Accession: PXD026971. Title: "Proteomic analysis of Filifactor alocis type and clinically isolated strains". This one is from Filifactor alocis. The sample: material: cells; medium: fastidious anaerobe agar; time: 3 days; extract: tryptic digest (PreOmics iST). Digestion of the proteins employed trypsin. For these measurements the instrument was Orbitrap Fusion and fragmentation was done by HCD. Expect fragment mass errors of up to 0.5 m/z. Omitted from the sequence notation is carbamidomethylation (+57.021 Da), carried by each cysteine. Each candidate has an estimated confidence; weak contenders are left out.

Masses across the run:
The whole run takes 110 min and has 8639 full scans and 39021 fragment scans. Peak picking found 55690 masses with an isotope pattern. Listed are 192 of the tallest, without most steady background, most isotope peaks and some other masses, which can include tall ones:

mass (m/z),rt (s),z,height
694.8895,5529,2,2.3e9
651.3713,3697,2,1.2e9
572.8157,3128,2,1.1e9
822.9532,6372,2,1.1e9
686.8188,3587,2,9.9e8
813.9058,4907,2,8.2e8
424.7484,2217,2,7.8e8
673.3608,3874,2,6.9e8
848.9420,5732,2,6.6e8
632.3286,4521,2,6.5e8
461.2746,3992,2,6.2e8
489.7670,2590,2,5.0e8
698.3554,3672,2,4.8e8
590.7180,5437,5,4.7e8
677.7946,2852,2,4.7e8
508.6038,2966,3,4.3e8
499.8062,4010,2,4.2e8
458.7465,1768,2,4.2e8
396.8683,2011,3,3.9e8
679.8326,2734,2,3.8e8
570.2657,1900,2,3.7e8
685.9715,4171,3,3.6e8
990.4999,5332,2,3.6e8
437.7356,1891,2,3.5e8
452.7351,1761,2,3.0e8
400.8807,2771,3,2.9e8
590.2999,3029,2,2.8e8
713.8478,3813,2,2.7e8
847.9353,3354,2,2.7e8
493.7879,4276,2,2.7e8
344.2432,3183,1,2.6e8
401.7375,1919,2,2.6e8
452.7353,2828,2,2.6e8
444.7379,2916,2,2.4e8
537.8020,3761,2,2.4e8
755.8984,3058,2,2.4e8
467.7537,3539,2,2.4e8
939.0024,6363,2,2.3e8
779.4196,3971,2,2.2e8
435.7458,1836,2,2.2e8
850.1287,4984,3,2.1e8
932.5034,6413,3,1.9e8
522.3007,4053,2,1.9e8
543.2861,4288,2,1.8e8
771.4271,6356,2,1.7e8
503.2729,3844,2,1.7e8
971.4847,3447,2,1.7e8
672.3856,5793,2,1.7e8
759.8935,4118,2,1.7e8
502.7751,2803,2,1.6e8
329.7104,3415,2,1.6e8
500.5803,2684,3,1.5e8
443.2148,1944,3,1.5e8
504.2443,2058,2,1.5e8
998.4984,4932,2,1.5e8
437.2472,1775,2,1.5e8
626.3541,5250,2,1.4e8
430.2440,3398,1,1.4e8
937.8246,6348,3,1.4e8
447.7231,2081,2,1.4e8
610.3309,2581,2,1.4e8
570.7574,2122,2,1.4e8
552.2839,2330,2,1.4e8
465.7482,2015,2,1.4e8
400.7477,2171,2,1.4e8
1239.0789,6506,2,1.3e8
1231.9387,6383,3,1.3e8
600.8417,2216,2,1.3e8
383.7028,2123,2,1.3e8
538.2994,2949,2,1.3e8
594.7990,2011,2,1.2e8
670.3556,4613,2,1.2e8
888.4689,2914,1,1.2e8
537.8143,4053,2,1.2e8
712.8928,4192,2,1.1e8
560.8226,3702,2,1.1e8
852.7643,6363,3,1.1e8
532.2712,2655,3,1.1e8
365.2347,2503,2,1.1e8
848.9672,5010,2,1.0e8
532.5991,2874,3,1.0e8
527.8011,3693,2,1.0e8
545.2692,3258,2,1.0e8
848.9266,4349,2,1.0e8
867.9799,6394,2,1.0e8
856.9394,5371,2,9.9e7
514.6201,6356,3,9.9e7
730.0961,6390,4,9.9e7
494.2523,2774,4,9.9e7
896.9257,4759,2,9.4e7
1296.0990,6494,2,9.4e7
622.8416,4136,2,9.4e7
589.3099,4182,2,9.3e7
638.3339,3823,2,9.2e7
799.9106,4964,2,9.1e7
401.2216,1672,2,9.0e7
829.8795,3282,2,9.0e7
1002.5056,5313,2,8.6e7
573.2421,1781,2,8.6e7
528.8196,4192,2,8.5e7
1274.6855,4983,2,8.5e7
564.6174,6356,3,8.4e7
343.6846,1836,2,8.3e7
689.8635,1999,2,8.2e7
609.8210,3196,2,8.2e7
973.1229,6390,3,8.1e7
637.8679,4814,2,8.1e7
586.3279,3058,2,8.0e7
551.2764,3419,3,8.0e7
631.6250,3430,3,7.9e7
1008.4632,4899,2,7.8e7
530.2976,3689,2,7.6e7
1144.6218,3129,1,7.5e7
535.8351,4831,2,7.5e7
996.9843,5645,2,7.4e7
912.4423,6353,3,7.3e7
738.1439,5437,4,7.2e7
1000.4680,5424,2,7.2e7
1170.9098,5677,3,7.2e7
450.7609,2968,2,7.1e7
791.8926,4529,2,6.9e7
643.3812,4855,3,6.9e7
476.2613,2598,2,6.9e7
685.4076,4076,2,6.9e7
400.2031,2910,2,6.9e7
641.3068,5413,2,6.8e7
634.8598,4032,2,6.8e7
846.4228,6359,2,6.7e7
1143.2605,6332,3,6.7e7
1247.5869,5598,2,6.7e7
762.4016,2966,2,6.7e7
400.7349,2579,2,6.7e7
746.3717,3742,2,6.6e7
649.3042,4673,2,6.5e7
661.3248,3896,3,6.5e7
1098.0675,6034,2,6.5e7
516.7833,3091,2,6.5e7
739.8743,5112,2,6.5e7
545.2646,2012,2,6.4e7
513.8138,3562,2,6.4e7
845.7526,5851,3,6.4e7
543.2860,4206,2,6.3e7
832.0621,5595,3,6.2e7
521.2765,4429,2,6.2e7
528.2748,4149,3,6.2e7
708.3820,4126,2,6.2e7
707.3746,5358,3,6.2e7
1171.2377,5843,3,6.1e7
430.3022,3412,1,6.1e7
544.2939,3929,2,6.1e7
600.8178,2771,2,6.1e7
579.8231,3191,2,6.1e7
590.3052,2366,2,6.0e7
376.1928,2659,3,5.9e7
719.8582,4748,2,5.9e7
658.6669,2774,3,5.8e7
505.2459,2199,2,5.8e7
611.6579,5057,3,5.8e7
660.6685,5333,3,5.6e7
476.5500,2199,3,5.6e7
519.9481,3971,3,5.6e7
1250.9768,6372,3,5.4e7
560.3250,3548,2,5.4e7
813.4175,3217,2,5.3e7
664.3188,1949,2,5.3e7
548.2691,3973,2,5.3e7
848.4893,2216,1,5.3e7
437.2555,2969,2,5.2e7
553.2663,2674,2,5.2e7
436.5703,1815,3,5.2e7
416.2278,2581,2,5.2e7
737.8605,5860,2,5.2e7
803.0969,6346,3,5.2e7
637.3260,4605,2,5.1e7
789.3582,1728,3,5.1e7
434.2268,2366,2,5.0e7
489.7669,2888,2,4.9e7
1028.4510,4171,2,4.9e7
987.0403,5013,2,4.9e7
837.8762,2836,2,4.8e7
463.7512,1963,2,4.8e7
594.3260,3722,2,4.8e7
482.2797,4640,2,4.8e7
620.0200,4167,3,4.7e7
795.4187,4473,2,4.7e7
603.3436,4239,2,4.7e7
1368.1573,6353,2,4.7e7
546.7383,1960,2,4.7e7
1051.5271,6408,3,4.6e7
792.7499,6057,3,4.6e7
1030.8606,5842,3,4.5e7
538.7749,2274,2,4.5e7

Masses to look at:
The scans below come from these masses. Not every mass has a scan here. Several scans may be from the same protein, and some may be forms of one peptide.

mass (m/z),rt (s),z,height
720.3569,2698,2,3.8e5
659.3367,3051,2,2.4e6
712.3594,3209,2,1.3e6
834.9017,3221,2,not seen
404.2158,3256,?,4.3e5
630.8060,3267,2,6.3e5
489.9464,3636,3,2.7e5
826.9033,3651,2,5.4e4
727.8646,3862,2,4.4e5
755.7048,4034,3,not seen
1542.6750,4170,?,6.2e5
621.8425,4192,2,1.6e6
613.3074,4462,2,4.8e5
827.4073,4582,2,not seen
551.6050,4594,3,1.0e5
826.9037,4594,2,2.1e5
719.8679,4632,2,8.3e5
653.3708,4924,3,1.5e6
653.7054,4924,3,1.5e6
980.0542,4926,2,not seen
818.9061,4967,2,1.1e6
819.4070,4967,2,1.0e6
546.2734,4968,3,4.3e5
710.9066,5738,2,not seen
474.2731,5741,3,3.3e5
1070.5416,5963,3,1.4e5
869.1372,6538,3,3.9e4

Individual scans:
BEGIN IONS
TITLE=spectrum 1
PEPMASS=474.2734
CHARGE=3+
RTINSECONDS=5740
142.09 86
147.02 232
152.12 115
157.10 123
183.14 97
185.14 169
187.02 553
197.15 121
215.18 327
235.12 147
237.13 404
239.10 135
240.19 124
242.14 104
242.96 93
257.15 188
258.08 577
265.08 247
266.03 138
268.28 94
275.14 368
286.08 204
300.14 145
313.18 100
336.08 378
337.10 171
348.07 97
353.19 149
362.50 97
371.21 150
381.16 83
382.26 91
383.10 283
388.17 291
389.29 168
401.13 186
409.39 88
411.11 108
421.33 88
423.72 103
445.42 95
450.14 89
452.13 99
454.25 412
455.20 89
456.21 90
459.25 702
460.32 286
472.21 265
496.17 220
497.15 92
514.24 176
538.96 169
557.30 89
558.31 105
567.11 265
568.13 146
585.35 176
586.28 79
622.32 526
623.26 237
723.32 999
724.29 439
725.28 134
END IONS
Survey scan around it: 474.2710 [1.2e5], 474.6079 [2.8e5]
What each peak is: y1 = 147.02, y2 = 275.14, y3 = 388.17, y4 = 459.25, y5 = 622.32, y6 = 723.32, y8(2+) = 454.25, b2 = 215.18, b5 = 514.24, b6 = 585.35, y2-H2O = 257.15, a2 = 187.02, y2-NH3 or b5(2+) = 258.08, y3-NH3 or a4 = 371.21, y4 13C = 460.32, b6 13C = 586.28, y5 13C = 623.26, y6 13C = 724.29
Best candidate: LTLADAITYAIQK
Reliability: very high, 99%
Source protein: Probable cytosol aminopeptidase (pepA, D6GTC0)

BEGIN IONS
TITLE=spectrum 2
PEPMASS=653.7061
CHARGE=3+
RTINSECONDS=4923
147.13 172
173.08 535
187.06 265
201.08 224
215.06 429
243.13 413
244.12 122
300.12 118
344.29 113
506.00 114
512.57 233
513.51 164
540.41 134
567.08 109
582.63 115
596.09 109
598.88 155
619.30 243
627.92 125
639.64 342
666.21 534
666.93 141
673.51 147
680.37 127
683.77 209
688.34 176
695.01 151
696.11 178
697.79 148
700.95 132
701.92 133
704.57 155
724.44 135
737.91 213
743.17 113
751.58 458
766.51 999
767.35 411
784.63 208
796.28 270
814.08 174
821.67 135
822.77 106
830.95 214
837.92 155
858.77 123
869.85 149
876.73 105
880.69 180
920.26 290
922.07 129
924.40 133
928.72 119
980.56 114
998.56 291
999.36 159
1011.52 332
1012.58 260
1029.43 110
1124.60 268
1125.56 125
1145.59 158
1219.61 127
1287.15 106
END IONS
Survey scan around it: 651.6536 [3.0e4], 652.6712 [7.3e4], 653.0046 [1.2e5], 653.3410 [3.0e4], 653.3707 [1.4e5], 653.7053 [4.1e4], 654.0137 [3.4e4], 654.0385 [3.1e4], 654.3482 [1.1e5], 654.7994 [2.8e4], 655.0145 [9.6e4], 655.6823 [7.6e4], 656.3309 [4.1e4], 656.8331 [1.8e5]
What each peak is: y1 = 147.13, y7 = 796.28, y8 = 924.40, y9 = 1011.52, y10 = 1124.60, y11(2+) = 619.30, y13(2+) = 751.58, y15(2+) = 858.77, b2 = 243.13, b3 = 344.29, b14(2+) = 821.67, y3-NH3 = 300.12, a2 = 215.06, y5-H2O or b5-H2O = 540.41, b12(2+) or y12(2+) = 700.95, y9 13C = 1012.58, y10 13C = 1125.56
Best candidate: IETLTYILSQTHIQAVK picked at isotope +1
Reliability: very high, 99%
Source protein: Probable cytosol aminopeptidase (pepA, D6GTC0)

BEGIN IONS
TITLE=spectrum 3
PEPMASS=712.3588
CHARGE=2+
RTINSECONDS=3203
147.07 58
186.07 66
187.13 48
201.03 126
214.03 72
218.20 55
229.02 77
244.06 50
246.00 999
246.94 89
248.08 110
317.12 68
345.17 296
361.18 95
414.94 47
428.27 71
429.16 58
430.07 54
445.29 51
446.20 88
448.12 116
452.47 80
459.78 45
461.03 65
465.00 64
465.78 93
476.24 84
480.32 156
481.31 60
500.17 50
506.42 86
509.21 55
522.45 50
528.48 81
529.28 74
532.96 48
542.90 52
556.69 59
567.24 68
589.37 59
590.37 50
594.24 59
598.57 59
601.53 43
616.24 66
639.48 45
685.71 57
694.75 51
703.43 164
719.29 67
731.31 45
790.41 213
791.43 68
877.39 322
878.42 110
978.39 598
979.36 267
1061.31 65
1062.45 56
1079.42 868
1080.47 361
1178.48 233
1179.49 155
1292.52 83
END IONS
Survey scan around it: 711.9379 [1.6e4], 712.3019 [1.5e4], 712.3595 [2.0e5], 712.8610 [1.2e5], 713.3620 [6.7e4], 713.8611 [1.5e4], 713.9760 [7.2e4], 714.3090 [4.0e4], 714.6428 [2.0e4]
What each peak is: y1 = 147.07, y2 = 248.08, y3 = 361.18, y4 = 476.24, y5 = 589.37, y7 = 790.41, y8 = 877.39, y9 = 978.39, y10 = 1079.42, y11 = 1178.48, y12 = 1292.52, b2 = 246.00, b3 = 345.17, b4 = 446.20, b2-NH3 = 229.02, b4-H2O = 428.27, b6-H2O = 616.24, a2 = 218.20, a3 = 317.12, y7 13C = 791.43, y8 13C = 878.42, y9 13C = 979.36, y10 13C = 1080.47, y11 13C = 1179.49
Best candidate: MNVTTSSNLDITK
Reliability: very high, 99%
Source protein: Probable cytosol aminopeptidase (pepA, D6GTC0)

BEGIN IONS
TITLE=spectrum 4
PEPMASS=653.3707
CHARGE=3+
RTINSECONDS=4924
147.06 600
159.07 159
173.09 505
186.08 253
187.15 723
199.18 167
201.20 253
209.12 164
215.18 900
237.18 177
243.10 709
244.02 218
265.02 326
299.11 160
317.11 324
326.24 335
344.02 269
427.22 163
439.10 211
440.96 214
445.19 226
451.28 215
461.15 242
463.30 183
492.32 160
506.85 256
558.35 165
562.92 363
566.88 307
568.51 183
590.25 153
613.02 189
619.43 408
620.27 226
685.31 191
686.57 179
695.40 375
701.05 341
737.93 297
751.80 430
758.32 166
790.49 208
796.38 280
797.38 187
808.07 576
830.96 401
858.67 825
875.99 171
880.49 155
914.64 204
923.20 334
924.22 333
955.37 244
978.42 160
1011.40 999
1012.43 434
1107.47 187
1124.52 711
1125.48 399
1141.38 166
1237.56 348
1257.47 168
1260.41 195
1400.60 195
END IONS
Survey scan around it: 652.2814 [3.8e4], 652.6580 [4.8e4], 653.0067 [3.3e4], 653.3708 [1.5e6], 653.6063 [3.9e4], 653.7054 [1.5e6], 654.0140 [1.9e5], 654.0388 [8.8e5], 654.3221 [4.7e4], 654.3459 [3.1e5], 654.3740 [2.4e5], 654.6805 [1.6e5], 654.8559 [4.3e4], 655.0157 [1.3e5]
What each peak is: y1 = 147.06, y3 = 317.11, y3(2+) = 159.07, y4 = 445.19, y6 = 695.40, y7 = 796.38, y9 = 1011.40, y10 = 1124.52, y10(2+) = 562.92, y11 = 1237.56, y11(2+) = 619.43, y13(2+) = 751.80, y14(2+) = 808.07, y15(2+) = 858.67, y16(2+) = 923.20, b2 = 243.10, b3 = 344.02, y3-H2O = 299.11, y4-H2O = 427.22, y10-NH3 = 1107.47, b4-H2O = 439.10, a2 = 215.18, y5 or b5 = 558.35, y12(2+) or b12(2+) = 701.05, b12 or y12 = 1400.60, y9 13C = 1012.43, y10 13C = 1125.48
Best candidate: IETLTYILSQTHIQAVK
Reliability: very high, 99%
Source protein: Probable cytosol aminopeptidase (pepA, D6GTC0)

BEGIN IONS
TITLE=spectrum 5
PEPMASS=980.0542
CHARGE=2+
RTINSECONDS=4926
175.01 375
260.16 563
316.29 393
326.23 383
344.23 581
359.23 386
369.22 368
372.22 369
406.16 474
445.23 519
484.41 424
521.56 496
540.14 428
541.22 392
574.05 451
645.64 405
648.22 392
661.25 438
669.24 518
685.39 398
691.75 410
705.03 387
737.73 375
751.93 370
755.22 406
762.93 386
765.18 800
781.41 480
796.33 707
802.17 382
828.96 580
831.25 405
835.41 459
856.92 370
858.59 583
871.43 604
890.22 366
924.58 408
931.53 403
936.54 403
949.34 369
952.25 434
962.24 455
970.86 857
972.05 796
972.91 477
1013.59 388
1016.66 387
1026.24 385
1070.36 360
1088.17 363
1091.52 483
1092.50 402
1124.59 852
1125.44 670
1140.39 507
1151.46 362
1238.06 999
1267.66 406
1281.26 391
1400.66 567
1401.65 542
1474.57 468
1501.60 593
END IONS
What each peak is: y4 = 445.23, y7 = 796.33, y8 = 924.58, y10 = 1124.59, y13 = 1501.60, y15(2+) = 858.59, b3 = 344.23, a3 = 316.29, y12 or b12 = 1400.66, precursor-H2O(2+) = 970.86, y10 13C = 1125.44
Best candidate: IETLTYILSQTHIQAVK picked at isotope +1
Reliability: very high, 99%
Source protein: Probable cytosol aminopeptidase (pepA, D6GTC0)

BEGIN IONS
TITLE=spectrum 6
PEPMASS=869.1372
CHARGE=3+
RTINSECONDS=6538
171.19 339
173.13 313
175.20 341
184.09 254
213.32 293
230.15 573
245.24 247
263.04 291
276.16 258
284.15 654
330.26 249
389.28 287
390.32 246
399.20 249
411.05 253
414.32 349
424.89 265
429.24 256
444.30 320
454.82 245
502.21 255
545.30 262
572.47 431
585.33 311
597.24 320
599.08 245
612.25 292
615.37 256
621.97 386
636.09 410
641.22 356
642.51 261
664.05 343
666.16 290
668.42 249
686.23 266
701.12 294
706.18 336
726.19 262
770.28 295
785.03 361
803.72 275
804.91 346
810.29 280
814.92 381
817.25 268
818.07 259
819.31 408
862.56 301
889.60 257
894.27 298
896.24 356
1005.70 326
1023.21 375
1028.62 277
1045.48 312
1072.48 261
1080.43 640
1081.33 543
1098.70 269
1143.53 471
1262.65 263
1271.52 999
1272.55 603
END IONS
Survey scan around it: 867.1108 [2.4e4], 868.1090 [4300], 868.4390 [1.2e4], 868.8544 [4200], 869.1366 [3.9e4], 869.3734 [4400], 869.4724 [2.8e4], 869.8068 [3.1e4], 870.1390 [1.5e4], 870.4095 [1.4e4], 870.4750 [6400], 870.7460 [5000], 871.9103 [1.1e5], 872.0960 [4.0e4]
What each peak is: y1 = 175.20, y2 = 276.16, y3 = 389.28, y5 = 545.30, y8 = 894.27, y9 = 1023.21, y10 = 1080.43, y11(2+) = 597.24, y16(2+) = 817.25, y18(2+) = 896.24, b2 = 213.32, b11 = 1143.53, b12(2+) = 621.97, y10 13C = 1081.33
Best candidate: IVDICTLTGAVVVALGEDYAGVITR
Reliability: very high, 99%
Source protein: Probable cytosol aminopeptidase (pepA, D6GTC0)

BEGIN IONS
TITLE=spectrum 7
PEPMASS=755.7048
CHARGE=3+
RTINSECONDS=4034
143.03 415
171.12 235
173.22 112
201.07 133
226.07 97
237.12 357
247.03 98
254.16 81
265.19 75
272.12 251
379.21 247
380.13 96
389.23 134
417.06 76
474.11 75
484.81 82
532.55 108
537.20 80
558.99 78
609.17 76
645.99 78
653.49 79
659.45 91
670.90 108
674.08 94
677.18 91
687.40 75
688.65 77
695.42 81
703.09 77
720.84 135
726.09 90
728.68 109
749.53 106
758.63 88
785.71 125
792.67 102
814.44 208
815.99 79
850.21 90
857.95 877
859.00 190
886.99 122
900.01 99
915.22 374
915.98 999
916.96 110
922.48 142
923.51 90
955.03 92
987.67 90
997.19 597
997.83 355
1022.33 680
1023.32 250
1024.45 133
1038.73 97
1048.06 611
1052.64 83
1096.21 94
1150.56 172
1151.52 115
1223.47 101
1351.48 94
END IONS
What each peak is: y3 = 379.21, y9 = 1022.33, y10 = 1150.56, y15(2+) = 814.44, y16(2+) = 857.95, y17(2+) = 915.22, y18(2+) = 997.19, b2 = 171.12, b3 = 272.12, b14(2+) = 720.84, b17(2+) = 886.99, y4-H2O = 474.11, b3-H2O = 254.16, b4-H2O = 417.06, a2 = 143.03, a6 = 609.17, precursor-H2O(3+) = 749.53, y9 13C = 1023.32, y10 13C = 1151.52
Best candidate: GLTYDSGGYSIKPTNSMITMK picked at isotope +1
Reliability: very high, 99%
Source protein: Probable cytosol aminopeptidase (pepA, D6GTC0)

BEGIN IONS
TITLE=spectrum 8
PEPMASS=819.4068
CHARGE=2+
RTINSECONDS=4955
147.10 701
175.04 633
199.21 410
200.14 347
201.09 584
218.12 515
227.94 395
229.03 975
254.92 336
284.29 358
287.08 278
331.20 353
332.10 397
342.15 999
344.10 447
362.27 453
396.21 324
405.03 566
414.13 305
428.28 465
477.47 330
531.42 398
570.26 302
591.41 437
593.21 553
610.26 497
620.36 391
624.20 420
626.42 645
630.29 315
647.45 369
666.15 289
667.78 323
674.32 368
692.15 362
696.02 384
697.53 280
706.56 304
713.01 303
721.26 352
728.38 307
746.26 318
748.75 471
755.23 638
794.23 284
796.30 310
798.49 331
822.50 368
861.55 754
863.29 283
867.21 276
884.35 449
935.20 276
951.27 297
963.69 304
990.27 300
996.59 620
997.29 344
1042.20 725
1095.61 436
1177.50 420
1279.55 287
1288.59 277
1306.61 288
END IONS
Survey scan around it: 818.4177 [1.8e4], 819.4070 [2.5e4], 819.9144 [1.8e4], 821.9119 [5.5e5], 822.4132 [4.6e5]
What each peak is: y1 = 147.10, y2 = 218.12, y3 = 331.20, y6 = 620.36, y9 = 861.55, y14(2+) = 624.20, b15 = 1306.61, b15-H2O = 1288.59, a2 = 175.04
Best candidate: SDMGGSAAVIGAMSAIAK picked at isotope +1
Reliability: moderate, 75%
Source protein: Probable cytosol aminopeptidase (pepA, D6GTC0), if the peptide is right

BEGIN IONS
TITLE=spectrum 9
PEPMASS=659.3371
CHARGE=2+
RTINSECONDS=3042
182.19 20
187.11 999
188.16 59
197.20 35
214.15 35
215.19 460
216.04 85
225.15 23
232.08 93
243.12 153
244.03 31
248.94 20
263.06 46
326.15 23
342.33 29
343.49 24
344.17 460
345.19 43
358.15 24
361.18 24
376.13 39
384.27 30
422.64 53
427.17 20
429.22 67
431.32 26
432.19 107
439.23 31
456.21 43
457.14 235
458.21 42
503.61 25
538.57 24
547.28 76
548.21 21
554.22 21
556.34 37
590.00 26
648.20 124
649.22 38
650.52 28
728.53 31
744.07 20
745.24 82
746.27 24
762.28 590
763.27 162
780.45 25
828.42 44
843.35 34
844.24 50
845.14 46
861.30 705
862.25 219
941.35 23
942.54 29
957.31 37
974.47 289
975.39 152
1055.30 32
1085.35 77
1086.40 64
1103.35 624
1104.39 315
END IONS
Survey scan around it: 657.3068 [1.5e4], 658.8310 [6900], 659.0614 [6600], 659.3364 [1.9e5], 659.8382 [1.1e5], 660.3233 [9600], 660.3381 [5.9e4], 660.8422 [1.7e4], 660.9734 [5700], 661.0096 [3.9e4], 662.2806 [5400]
What each peak is: y2 = 232.08, y3 = 361.18, y4 = 432.19, y5 = 547.28, y6 = 648.20, y7 = 762.28, y8 = 861.30, y9 = 974.47, y10 = 1103.35, b2 = 215.19, b3 = 344.17, b4 = 457.14, b5 = 556.34, y2-H2O = 214.15, y7-NH3 = 745.24, y8-H2O = 843.35, y8-NH3 = 844.24, b2-H2O = 197.20, b3-H2O = 326.15, b4-H2O = 439.23, a2 = 187.11, a4 = 429.22, b4 13C = 458.21, y5 13C = 548.21, y6 13C = 649.22, y7-NH3 13C = 746.27, y7 13C = 763.27, y8 13C = 862.25, y9 13C = 975.39, y10 13C = 1104.39
Best candidate: TIEIVNTDAEGR
Reliability: very high, 99%
Source protein: Probable cytosol aminopeptidase (pepA, D6GTC0)

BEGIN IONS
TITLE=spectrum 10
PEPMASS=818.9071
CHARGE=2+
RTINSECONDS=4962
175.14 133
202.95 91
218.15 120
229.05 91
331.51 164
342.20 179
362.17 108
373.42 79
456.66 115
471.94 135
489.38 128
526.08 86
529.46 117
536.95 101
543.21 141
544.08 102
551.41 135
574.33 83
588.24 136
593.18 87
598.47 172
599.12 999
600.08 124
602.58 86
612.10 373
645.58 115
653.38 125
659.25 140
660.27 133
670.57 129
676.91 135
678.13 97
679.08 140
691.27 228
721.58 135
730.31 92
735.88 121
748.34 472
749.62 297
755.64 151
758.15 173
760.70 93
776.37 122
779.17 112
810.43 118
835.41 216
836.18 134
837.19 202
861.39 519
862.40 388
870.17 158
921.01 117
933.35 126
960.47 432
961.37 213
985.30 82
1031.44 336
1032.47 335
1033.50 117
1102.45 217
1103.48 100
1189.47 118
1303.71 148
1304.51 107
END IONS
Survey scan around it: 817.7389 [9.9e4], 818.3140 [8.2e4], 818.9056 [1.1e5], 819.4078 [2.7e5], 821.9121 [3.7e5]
What each peak is: y2 = 218.15, y5 = 489.38, y7 = 691.27, y8 = 748.34, y9 = 861.39, y10 = 960.47, y11 = 1031.44, y12 = 1102.45, y13 = 1189.47, y15 = 1303.71, b2 = 202.95, b9 = 776.37, y8-H2O = 730.31, b7-H2O = 588.24, b8-H2O = 659.25, b9-H2O = 758.15, a2 = 175.14, y10 13C = 961.37, y12 13C = 1103.48
Best candidate: SDMGGSAAVIGAMSAIAK
Reliability: very high, 99%
Source protein: Probable cytosol aminopeptidase (pepA, D6GTC0)

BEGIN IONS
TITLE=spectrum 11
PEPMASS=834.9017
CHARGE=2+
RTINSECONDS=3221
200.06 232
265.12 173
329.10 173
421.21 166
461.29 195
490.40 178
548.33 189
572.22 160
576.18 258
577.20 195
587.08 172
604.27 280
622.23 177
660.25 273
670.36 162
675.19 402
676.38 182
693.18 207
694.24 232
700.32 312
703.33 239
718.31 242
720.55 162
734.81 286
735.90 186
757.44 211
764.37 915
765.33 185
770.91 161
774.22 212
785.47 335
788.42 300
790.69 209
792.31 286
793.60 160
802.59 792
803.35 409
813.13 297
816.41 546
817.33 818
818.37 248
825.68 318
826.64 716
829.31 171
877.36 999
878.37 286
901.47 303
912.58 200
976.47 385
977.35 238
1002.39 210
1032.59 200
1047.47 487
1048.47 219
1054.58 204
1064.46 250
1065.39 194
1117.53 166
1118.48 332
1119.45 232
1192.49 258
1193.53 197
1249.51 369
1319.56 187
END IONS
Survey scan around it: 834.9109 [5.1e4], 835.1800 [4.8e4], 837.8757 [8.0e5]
What each peak is: y8 = 764.37, y9 = 877.36, y10 = 976.47, y11 = 1047.47, y12 = 1118.48, y15 = 1319.56, y15(2+) = 660.25, b7 = 622.23, b8 = 693.18, b9 = 792.31, y2-H2O = 200.06, b8-H2O = 675.19, b9-H2O = 774.22, b14-H2O = 1249.51, precursor-H2O(2+) = 825.68, precursor-NH3(2+) = 826.64, b8-H2O 13C = 676.38, y8 13C = 765.33, y9 13C = 878.37, y10 13C = 977.35, y11 13C = 1048.47, y12 13C = 1119.45
Best candidate: SDM(ox)GGSAAVIGAM(ox)SAIAK
Reliability: high, 90%
Source protein: Probable cytosol aminopeptidase (pepA, D6GTC0)

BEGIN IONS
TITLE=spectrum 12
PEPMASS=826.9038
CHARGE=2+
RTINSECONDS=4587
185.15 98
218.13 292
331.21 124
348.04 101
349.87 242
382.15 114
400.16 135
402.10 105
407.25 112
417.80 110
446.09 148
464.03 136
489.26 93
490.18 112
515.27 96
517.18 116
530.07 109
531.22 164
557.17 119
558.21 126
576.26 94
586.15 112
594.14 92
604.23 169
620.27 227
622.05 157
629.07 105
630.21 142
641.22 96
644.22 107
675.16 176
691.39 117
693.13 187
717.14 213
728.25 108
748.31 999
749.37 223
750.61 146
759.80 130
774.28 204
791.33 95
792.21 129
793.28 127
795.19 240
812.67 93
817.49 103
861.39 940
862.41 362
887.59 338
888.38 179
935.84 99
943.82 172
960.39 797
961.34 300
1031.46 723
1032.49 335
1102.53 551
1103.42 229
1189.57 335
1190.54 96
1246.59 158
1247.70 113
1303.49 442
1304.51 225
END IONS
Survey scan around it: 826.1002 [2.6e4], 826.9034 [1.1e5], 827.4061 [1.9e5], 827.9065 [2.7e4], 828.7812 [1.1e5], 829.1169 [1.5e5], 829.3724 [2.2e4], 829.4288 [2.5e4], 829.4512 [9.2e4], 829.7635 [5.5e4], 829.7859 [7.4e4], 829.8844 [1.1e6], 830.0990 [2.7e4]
Relative to scan 11, the neutral mass is about 16.00 Da lighter. The peaks in common include that scan's b7, b8 and b9. Moved by the same mass: scan 11's y8 to 748.31, y9 to 861.39, y10 to 960.39, y11 to 1031.46, y12 to 1102.53.
What each peak is: y2 = 218.13, y3 = 331.21, y4 = 402.10, y5 = 489.26, y6 = 620.27, y7 = 691.39, y8 = 748.31, y9 = 861.39, y10 = 960.39, y11 = 1031.46, y12 = 1102.53, y13 = 1189.57, y14 = 1246.59, y15 = 1303.49, b3 = 349.87, b5 = 464.03, b7 = 622.05, b8 = 693.13, b9 = 792.21, b5-H2O = 446.09, b8-H2O = 675.16, a7 = 594.14, b9-H2O or y17-H2O(2+) = 774.28, y8 13C = 749.37, y9 13C = 862.41, y10 13C = 961.34, y11 13C = 1032.49, y12 13C = 1103.42, y13 13C = 1190.54, y14 13C = 1247.70
Best candidate: SDM(ox)GGSAAVIGAMSAIAK
Reliability: very high, 99%
Source protein: Probable cytosol aminopeptidase (pepA, D6GTC0)

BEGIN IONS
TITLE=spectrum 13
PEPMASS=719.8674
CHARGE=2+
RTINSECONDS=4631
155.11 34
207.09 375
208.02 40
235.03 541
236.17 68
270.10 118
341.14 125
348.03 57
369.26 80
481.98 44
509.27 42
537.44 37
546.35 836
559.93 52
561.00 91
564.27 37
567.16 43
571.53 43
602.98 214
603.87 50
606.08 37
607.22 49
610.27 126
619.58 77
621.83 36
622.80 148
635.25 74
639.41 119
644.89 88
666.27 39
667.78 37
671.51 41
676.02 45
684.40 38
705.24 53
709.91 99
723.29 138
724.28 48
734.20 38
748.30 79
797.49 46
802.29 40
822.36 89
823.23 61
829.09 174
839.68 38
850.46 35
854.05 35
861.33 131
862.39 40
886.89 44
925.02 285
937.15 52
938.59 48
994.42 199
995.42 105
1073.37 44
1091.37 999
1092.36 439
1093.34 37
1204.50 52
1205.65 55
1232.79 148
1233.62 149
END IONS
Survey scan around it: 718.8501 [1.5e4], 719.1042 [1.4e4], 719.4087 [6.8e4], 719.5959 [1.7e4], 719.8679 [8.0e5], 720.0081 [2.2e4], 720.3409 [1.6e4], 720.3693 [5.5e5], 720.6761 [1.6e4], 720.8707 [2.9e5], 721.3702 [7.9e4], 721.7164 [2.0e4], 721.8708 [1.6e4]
What each peak is: y5 = 509.27, y6 = 610.27, y7 = 723.29, y8 = 822.36, y10 = 994.42, y11 = 1091.37, y11(2+) = 546.35, y12 = 1204.50, y12(2+) = 602.98, y13(2+) = 684.40, b2 = 235.03, b3 = 348.03, y7-H2O = 705.24, y11-H2O = 1073.37, a2 = 207.09, y7 13C = 724.28, y8 13C = 823.23, y10 13C = 995.42, y11 13C = 1092.36
Best candidate: AYLPGDVLTSMSGK
Reliability: very high, 99%
Source protein: Probable cytosol aminopeptidase (pepA, D6GTC0)

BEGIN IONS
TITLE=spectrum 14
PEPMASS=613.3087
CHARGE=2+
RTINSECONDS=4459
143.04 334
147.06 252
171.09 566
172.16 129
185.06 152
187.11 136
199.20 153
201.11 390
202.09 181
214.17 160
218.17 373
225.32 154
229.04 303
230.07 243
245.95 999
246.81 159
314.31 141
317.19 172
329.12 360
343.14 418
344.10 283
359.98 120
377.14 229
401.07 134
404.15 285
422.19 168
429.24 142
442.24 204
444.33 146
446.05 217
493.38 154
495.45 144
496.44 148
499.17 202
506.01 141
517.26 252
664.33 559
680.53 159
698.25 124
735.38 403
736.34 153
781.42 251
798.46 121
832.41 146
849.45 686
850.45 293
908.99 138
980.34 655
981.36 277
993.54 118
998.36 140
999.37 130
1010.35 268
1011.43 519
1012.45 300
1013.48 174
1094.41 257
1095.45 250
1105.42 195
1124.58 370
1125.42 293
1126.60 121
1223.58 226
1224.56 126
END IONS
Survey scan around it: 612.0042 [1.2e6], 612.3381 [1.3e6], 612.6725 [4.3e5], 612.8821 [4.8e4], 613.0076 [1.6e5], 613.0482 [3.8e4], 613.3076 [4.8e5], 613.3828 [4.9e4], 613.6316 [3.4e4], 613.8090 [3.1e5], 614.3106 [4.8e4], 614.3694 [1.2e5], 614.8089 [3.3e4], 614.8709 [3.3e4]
What each peak is: y1 = 147.06, y2 = 218.17, y3 = 317.19, y4 = 404.15, y5 = 517.26, y6 = 664.33, y7 = 735.38, y8 = 849.45, y9 = 980.34, y10 = 1094.41, b2 = 245.95, b3 = 377.14, y8-NH3 = 832.41, b2-NH3 = 229.04, b3-NH3 = 359.98, y7 13C = 736.34, y8 13C = 850.45, y9 13C = 981.36
Best candidate: MNMNAFLSVAK
Reliability: very high, 99%
Source protein: Probable cytosol aminopeptidase (pepA, D6GTC0)

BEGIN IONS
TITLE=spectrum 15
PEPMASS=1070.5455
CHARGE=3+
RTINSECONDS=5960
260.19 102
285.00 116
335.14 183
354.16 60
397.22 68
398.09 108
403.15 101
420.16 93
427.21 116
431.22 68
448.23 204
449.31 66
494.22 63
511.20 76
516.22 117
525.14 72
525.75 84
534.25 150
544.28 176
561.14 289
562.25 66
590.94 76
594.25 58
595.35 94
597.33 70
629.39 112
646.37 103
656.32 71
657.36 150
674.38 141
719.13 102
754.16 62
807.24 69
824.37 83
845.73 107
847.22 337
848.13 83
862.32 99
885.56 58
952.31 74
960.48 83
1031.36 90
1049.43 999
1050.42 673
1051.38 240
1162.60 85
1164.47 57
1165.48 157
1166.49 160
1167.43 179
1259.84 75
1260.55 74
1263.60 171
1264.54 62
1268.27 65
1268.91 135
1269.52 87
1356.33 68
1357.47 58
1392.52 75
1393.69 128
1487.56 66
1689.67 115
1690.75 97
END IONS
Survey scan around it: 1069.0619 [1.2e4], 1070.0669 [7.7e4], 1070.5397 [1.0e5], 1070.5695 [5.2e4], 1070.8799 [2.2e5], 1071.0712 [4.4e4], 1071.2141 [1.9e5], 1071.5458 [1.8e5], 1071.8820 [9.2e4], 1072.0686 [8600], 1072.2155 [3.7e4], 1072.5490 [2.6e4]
What each peak is: y2 = 260.19, y5 = 595.35, y7 = 824.37, y8 = 952.31, y9 = 1049.43, y9(2+) = 525.14, y10 = 1162.60, y11 = 1263.60, y15 = 1689.67, y15(2+) = 845.73, y22(2+) = 1268.91, b3 = 335.14, b4 = 448.23, b5 = 561.14, b6 = 674.38, y7-NH3 = 807.24, y9-H2O = 1031.36, b4-NH3 = 431.22, b5-NH3 = 544.28, b6-H2O = 656.32, b6-NH3 = 657.36, a4 = 420.16, a6 = 646.37, b4 13C = 449.31, b5 13C = 562.25, y9 13C = 1050.42, y15 13C = 1690.75
Best candidate: YNGIIIPCFEGQQPSLETLPQQTATYLK
Reliability: very high, 98%
Source protein: Probable cytosol aminopeptidase (pepA, D6GTC0)

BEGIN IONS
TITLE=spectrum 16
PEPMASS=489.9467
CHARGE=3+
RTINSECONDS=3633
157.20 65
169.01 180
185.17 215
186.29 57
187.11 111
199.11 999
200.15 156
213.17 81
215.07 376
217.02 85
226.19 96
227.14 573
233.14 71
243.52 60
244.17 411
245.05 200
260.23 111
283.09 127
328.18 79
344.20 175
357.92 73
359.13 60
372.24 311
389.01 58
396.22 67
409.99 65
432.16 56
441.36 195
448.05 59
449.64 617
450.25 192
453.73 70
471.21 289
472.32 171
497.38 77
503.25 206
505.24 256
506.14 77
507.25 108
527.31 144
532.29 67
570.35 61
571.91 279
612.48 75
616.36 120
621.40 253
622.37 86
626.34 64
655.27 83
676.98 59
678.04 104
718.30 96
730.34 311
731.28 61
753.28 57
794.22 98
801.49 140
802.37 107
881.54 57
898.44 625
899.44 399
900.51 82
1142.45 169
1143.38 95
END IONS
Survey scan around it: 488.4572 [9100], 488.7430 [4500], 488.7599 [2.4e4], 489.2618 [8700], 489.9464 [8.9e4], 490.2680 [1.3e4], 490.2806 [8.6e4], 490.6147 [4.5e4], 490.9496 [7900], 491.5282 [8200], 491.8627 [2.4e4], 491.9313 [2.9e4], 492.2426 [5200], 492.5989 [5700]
What each peak is: y2 = 244.17, y3 = 372.24, y4 = 503.25, y5 = 616.36, y6 = 730.34, y7 = 801.49, y8 = 898.44, y8(2+) = 449.64, y10 = 1142.45, y10(2+) = 571.91, y11(2+) = 621.40, y12(2+) = 678.04, b2 = 227.14, b5 = 570.35, y2-H2O = 226.19, y8-NH3 = 881.54, y9-H2O(2+) = 505.24, y11-H2O(2+) = 612.48, a2 = 199.11, b4 or y8-NH3(2+) = 441.36, y6 13C = 731.28, y8 13C = 899.44, y10 13C = 1143.38
Best candidate: LLVDEPANLMKPK
Reliability: very high, 99%
Source protein: Probable cytosol aminopeptidase (pepA, D6GTC0)

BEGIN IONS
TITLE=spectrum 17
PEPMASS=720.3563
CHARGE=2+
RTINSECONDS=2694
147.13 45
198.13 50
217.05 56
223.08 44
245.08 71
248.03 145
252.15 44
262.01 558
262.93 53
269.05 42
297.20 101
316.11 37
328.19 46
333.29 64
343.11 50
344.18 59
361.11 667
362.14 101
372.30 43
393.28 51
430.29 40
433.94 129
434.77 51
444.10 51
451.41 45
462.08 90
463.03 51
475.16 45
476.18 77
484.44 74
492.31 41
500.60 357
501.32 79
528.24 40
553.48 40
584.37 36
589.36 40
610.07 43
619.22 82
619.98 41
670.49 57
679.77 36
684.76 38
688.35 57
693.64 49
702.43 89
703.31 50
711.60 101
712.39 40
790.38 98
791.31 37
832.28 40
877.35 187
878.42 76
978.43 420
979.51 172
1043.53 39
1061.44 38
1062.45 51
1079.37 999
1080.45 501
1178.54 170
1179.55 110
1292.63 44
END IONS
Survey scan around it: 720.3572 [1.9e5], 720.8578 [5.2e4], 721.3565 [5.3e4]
Compared with scan 3, the neutral mass is about 16.00 Da heavier. Shared peaks include that scan's y2, y4, y5, y7, y8, y9, y11 and y12. Moved by the same mass: scan 3's b2 to 262.01, b4 to 462.08.
What each peak is: y1 = 147.13, y2 = 248.03, y4 = 476.18, y5 = 589.36, y7 = 790.38, y8 = 877.35, y9 = 978.43, y11 = 1178.54, y12 = 1292.63, b2 = 262.01, b4 = 462.08, b2-NH3 = 245.08, b4-H2O = 444.10, y3 or b3 = 361.11, y10 or b10 = 1079.37, precursor-H2O(2+) = 711.60, y7 13C = 791.31, y8 13C = 878.42, y9 13C = 979.51, y11 13C = 1179.55
Best candidate: M(ox)NVTTSSNLDITK
Reliability: very high, 99%
Source protein: Probable cytosol aminopeptidase (pepA, D6GTC0)

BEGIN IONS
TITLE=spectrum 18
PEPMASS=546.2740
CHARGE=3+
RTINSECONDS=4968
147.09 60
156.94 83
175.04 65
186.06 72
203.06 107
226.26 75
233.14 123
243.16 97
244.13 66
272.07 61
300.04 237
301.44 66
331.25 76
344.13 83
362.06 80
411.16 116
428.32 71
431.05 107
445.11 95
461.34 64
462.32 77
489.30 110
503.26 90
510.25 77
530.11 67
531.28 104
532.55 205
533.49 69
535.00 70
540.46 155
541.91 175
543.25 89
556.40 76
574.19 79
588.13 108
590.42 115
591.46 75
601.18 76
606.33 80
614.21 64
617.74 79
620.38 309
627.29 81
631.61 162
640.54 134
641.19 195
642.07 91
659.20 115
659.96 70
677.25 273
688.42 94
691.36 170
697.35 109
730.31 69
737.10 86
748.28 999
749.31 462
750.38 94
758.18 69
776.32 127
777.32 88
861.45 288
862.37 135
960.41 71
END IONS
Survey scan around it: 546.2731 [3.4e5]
The same neutral mass as scan 10, in a different charge state and at about the same time. Shared peaks include scan 10's b2, b9, y5, y7, y8, y9 and y10.
What each peak is: y1 = 147.09, y3 = 331.25, y5 = 489.30, y6 = 620.38, y7 = 691.36, y8 = 748.28, y9 = 861.45, y10 = 960.41, b2 = 203.06, b7 = 606.33, b8 = 677.25, b9 = 776.32, b10(2+) = 445.11, y8-H2O = 730.31, b7-H2O = 588.13, b8-H2O = 659.20, a2 = 175.04, precursor-H2O(3+) = 540.46, y8 13C = 749.31, y9 13C = 862.37
Best candidate: SDMGGSAAVIGAMSAIAK
Reliability: very high, 99%
Source protein: Probable cytosol aminopeptidase (pepA, D6GTC0)

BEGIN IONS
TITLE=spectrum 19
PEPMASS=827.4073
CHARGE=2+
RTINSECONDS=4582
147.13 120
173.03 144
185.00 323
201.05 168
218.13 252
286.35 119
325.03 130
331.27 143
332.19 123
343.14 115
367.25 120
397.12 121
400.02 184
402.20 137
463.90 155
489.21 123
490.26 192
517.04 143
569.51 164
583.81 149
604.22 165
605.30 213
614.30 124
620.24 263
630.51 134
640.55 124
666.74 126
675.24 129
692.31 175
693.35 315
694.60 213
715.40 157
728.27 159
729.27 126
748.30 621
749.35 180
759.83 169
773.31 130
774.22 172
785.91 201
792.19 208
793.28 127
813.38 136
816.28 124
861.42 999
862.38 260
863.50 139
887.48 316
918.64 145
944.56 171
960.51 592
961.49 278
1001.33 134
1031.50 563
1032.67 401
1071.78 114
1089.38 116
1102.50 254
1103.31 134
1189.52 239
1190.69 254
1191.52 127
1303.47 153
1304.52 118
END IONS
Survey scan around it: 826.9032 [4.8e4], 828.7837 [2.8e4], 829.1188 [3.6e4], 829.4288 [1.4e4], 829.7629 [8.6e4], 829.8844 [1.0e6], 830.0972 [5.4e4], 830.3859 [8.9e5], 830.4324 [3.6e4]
What each peak is: y1 = 147.13, y2 = 218.13, y3 = 331.27, y4 = 402.20, y5 = 489.21, y6 = 620.24, y8 = 748.30, y9 = 861.42, y10 = 960.51, y11 = 1031.50, y12 = 1102.50, y13 = 1189.52, y15 = 1303.47, b8 = 693.35, b9 = 792.19, y2-NH3 = 201.05, b2-H2O = 185.00, b8-H2O = 675.24, b9-H2O = 774.22, y8 13C = 749.35, b9 13C = 793.28, y9 13C = 862.38, y10 13C = 961.49, y11 13C = 1032.67, y12 13C = 1103.31
Best candidate: SDM(ox)GGSAAVIGAMSAIAK picked at isotope +1
Reliability: very high, 99%
Source protein: Probable cytosol aminopeptidase (pepA, D6GTC0)

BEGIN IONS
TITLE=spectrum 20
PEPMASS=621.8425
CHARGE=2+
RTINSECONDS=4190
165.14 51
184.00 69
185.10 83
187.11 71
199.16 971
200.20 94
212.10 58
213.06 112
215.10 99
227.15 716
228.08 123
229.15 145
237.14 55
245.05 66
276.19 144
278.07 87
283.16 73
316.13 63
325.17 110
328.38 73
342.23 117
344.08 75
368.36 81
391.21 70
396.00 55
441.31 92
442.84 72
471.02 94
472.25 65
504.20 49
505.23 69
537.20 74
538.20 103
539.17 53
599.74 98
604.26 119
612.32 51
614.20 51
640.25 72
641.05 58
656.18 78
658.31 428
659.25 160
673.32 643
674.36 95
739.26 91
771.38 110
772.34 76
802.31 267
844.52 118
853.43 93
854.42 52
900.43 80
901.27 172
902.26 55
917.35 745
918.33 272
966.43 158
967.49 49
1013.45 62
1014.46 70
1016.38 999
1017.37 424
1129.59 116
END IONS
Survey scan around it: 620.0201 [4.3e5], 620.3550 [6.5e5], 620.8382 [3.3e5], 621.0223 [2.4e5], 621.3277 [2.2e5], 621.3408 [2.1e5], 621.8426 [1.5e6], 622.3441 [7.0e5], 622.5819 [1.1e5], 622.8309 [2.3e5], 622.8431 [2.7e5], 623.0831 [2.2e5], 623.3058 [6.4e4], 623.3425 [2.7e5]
Compared with scan 16, the neutral mass is about 225.15 Da lighter. Recurring here: that scan's b2. Moved by the same mass: that scan's y4 to 278.07 (y2 here), y5 to 391.21 (y3 here), y6 to 505.23 (y4 here), y8 to 673.32 (y6 here), y10 to 917.35 (y8 here).
What each peak is: y2 = 278.07, y3 = 391.21, y4 = 505.23, y6 = 673.32, y7 = 802.31, y8 = 917.35, y9 = 1016.38, y10 = 1129.59, b2 = 227.15, b4 = 441.31, y8-NH3 = 900.43, a2 = 199.16, y6 13C = 674.36, y8 13C = 918.33, y9 13C = 1017.37
Best candidate: LLVDEPANLMK
Reliability: very high, 99%
Source protein: Probable cytosol aminopeptidase (pepA, D6GTC0)

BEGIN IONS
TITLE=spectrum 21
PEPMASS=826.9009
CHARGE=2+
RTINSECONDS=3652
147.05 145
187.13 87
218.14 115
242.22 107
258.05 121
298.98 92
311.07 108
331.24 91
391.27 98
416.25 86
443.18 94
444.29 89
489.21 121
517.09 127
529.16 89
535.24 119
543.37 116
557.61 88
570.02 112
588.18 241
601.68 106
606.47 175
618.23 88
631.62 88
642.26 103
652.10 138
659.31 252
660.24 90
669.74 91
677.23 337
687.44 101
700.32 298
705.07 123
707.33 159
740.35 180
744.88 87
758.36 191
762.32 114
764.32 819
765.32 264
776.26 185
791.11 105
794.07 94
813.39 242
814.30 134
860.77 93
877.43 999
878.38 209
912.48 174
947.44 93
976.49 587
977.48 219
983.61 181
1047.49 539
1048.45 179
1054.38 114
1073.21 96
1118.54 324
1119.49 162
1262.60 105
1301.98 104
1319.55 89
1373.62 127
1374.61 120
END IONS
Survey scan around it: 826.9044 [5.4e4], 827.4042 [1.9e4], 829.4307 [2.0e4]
Same precursor as scan 12, but 16 min earlier. A modification may sit on another residue here, which would move the fragments between the two sites. Recurring here: scan 12's y2, y3 and y5.
What each peak is: y1 = 147.05, y2 = 218.14, y3 = 331.24, y5 = 489.21, y7 = 707.33, y8 = 764.32, y9 = 877.43, y10 = 976.49, y11 = 1047.49, y12 = 1118.54, y14 = 1262.60, y15 = 1319.55, b6 = 535.24, b8 = 677.23, b9 = 776.26, y6-H2O = 618.23, b6-H2O = 517.09, b7-H2O = 588.18, b9-H2O = 758.36, y8 13C = 765.32, y9 13C = 878.38, y10 13C = 977.48, y11 13C = 1048.45, y12 13C = 1119.49
Best candidate: SDMGGSAAVIGAM(ox)SAIAK
Reliability: very high, 99%
Source protein: Probable cytosol aminopeptidase (pepA, D6GTC0)

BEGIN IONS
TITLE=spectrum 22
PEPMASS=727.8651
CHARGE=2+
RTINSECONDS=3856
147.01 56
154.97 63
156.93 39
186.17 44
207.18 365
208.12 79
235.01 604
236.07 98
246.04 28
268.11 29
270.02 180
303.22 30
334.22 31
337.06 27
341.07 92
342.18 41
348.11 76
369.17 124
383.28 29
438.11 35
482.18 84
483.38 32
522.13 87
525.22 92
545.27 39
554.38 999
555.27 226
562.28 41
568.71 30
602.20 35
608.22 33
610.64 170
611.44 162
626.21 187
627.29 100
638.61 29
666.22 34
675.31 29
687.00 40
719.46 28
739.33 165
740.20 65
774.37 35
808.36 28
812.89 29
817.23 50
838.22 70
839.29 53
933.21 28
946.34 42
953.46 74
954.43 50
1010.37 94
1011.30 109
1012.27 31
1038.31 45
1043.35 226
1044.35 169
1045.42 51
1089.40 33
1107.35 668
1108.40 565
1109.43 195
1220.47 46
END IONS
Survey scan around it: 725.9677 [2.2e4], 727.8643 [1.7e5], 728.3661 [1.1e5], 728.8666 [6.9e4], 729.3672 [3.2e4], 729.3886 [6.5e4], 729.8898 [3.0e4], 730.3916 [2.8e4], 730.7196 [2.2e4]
Relative to scan 13, this peptide measures about 16.00 Da heavier. Recurring here: that scan's b2 and b3. Moved by the same mass: that scan's y5 to 525.22, y6 to 626.21, y7 to 739.33, y10 to 1010.37, y11 to 1107.35.
What each peak is: y1 = 147.01, y4 = 438.11, y5 = 525.22, y6 = 626.21, y7 = 739.33, y9 = 953.46, y10 = 1010.37, y11 = 1107.35, y11(2+) = 554.38, y12 = 1220.47, y12(2+) = 610.64, b2 = 235.01, b3 = 348.11, y6-H2O = 608.22, y11-H2O = 1089.40, a2 = 207.18, y6 13C = 627.29, y7 13C = 740.20, y9 13C = 954.43, y11 13C = 1108.40
Best candidate: AYLPGDVLTSM(ox)SGK
Reliability: very high, 99%
Source protein: Probable cytosol aminopeptidase (pepA, D6GTC0)

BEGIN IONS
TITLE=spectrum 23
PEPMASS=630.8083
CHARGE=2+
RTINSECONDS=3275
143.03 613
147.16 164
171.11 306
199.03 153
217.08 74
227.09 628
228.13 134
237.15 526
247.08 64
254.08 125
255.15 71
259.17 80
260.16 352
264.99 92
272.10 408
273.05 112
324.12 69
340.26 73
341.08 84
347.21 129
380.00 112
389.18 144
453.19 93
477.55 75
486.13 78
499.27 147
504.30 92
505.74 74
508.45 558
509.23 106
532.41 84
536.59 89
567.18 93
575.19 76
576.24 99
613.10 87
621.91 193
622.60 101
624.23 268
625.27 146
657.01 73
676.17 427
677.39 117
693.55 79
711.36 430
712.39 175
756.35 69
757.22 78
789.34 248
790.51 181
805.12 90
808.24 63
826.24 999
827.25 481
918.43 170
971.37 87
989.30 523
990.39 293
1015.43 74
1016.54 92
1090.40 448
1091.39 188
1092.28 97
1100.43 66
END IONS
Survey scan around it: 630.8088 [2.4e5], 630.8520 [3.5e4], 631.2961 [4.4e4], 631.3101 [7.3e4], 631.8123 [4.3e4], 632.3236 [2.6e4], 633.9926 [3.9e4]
What each peak is: y1 = 147.16, y2 = 260.16, y3 = 347.21, y5 = 567.18, y6 = 624.23, y7 = 711.36, y8 = 826.24, y9 = 989.30, y10 = 1090.40, b2 = 171.11, b3 = 272.10, y8-H2O = 808.24, y9-H2O = 971.37, y9-H2O(2+) = 486.13, b3-H2O = 254.08, b7-H2O = 676.17, a2 = 143.03, precursor-H2O(2+) = 621.91, y6 13C = 625.27, y7 13C = 712.39, y8 13C = 827.25, y9 13C = 990.39, y10 13C = 1091.39
Best candidate: GLTYDSGGYSIK
Reliability: very high, 99%
Source protein: Probable cytosol aminopeptidase (pepA, D6GTC0)

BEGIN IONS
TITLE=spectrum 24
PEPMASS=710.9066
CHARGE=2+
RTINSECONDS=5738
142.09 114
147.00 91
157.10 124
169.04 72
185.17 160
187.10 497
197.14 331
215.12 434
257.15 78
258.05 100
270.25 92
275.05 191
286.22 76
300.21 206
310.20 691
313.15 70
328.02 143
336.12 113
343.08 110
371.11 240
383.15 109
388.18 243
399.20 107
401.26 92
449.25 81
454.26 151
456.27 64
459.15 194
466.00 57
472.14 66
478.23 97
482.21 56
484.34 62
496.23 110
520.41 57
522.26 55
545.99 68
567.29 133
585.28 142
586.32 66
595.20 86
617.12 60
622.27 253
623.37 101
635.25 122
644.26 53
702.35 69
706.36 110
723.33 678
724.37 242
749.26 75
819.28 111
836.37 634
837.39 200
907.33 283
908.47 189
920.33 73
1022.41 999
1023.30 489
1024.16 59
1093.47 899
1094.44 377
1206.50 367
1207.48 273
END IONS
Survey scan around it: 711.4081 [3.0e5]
The same neutral mass as scan 1, at another charge and at about the same time. The peaks in common include that scan's b6, y1, y2, y3, y4, y5, y6 and y8(2+).
What each peak is: y1 = 147.00, y2 = 275.05, y3 = 388.18, y4 = 459.15, y5 = 622.27, y6 = 723.33, y7 = 836.37, y8 = 907.33, y8(2+) = 454.26, y9 = 1022.41, y10 = 1093.47, y11 = 1206.50, b2 = 215.12, b3 = 328.02, b4 = 399.20, b6 = 585.28, y2-H2O = 257.15, y2-NH3 = 258.05, y6-NH3 = 706.36, y7-NH3 = 819.28, b2-H2O = 197.14, b3-H2O = 310.20, b5-H2O = 496.23, b6-H2O = 567.29, a2 = 187.10, a3 = 300.21, a4 or y3-NH3 = 371.11, b6 13C = 586.32, y5 13C = 623.37, y6 13C = 724.37, y7 13C = 837.39, y8 13C = 908.47, y9 13C = 1023.30, y10 13C = 1094.44, y11 13C = 1207.48
Best candidate: LTLADAITYAIQK
Reliability: very high, 99%
Source protein: Probable cytosol aminopeptidase (pepA, D6GTC0)

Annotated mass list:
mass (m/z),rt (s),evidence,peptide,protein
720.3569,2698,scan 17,M(ox)NVTTSSNLDITK,pepA
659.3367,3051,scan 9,TIEIVNTDAEGR,pepA
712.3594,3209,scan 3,MNVTTSSNLDITK,pepA
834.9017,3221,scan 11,SDM(ox)GGSAAVIGAM(ox)SAIAK,pepA
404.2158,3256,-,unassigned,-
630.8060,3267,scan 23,GLTYDSGGYSIK,pepA
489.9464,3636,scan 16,LLVDEPANLMKPK,pepA
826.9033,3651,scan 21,SDMGGSAAVIGAM(ox)SAIAK,pepA
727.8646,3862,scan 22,AYLPGDVLTSM(ox)SGK,pepA
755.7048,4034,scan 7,GLTYDSGGYSIKPTNSMITMK picked at isotope +1,pepA
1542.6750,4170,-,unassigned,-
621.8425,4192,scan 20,LLVDEPANLMK,pepA
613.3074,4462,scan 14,MNMNAFLSVAK,pepA
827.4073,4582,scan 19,SDM(ox)GGSAAVIGAMSAIAK picked at isotope +1,pepA
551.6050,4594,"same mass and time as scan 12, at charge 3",SDM(ox)GGSAAVIGAMSAIAK,pepA
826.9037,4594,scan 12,SDM(ox)GGSAAVIGAMSAIAK,pepA
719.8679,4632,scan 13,AYLPGDVLTSMSGK,pepA
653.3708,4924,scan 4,IETLTYILSQTHIQAVK,pepA
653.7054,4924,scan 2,IETLTYILSQTHIQAVK picked at isotope +1,pepA
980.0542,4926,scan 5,IETLTYILSQTHIQAVK picked at isotope +1,pepA
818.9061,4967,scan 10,SDMGGSAAVIGAMSAIAK,pepA
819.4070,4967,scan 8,SDMGGSAAVIGAMSAIAK picked at isotope +1 (uncertain),"pepA, if the peptide is right"
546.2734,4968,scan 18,SDMGGSAAVIGAMSAIAK,pepA
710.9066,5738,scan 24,LTLADAITYAIQK,pepA
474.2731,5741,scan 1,LTLADAITYAIQK,pepA
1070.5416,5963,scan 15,YNGIIIPCFEGQQPSLETLPQQTATYLK,pepA
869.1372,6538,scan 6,IVDICTLTGAVVVALGEDYAGVITR,pepA

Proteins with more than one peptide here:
- Scans 1, 2, 3, 4, 5, 6, 7, 9, 10, 11, 12, 13, 14, 15, 16, 17, 18, 19, 20, 21, 22, 23 and 24: 13 peptides of Probable cytosol aminopeptidase (pepA, D6GTC0). These scans cover residues 1-41, 145-161, 175-187, 215-225, 254-292, 314-352 and 358-382 of its 486 residues. Scan 8 may belong here too.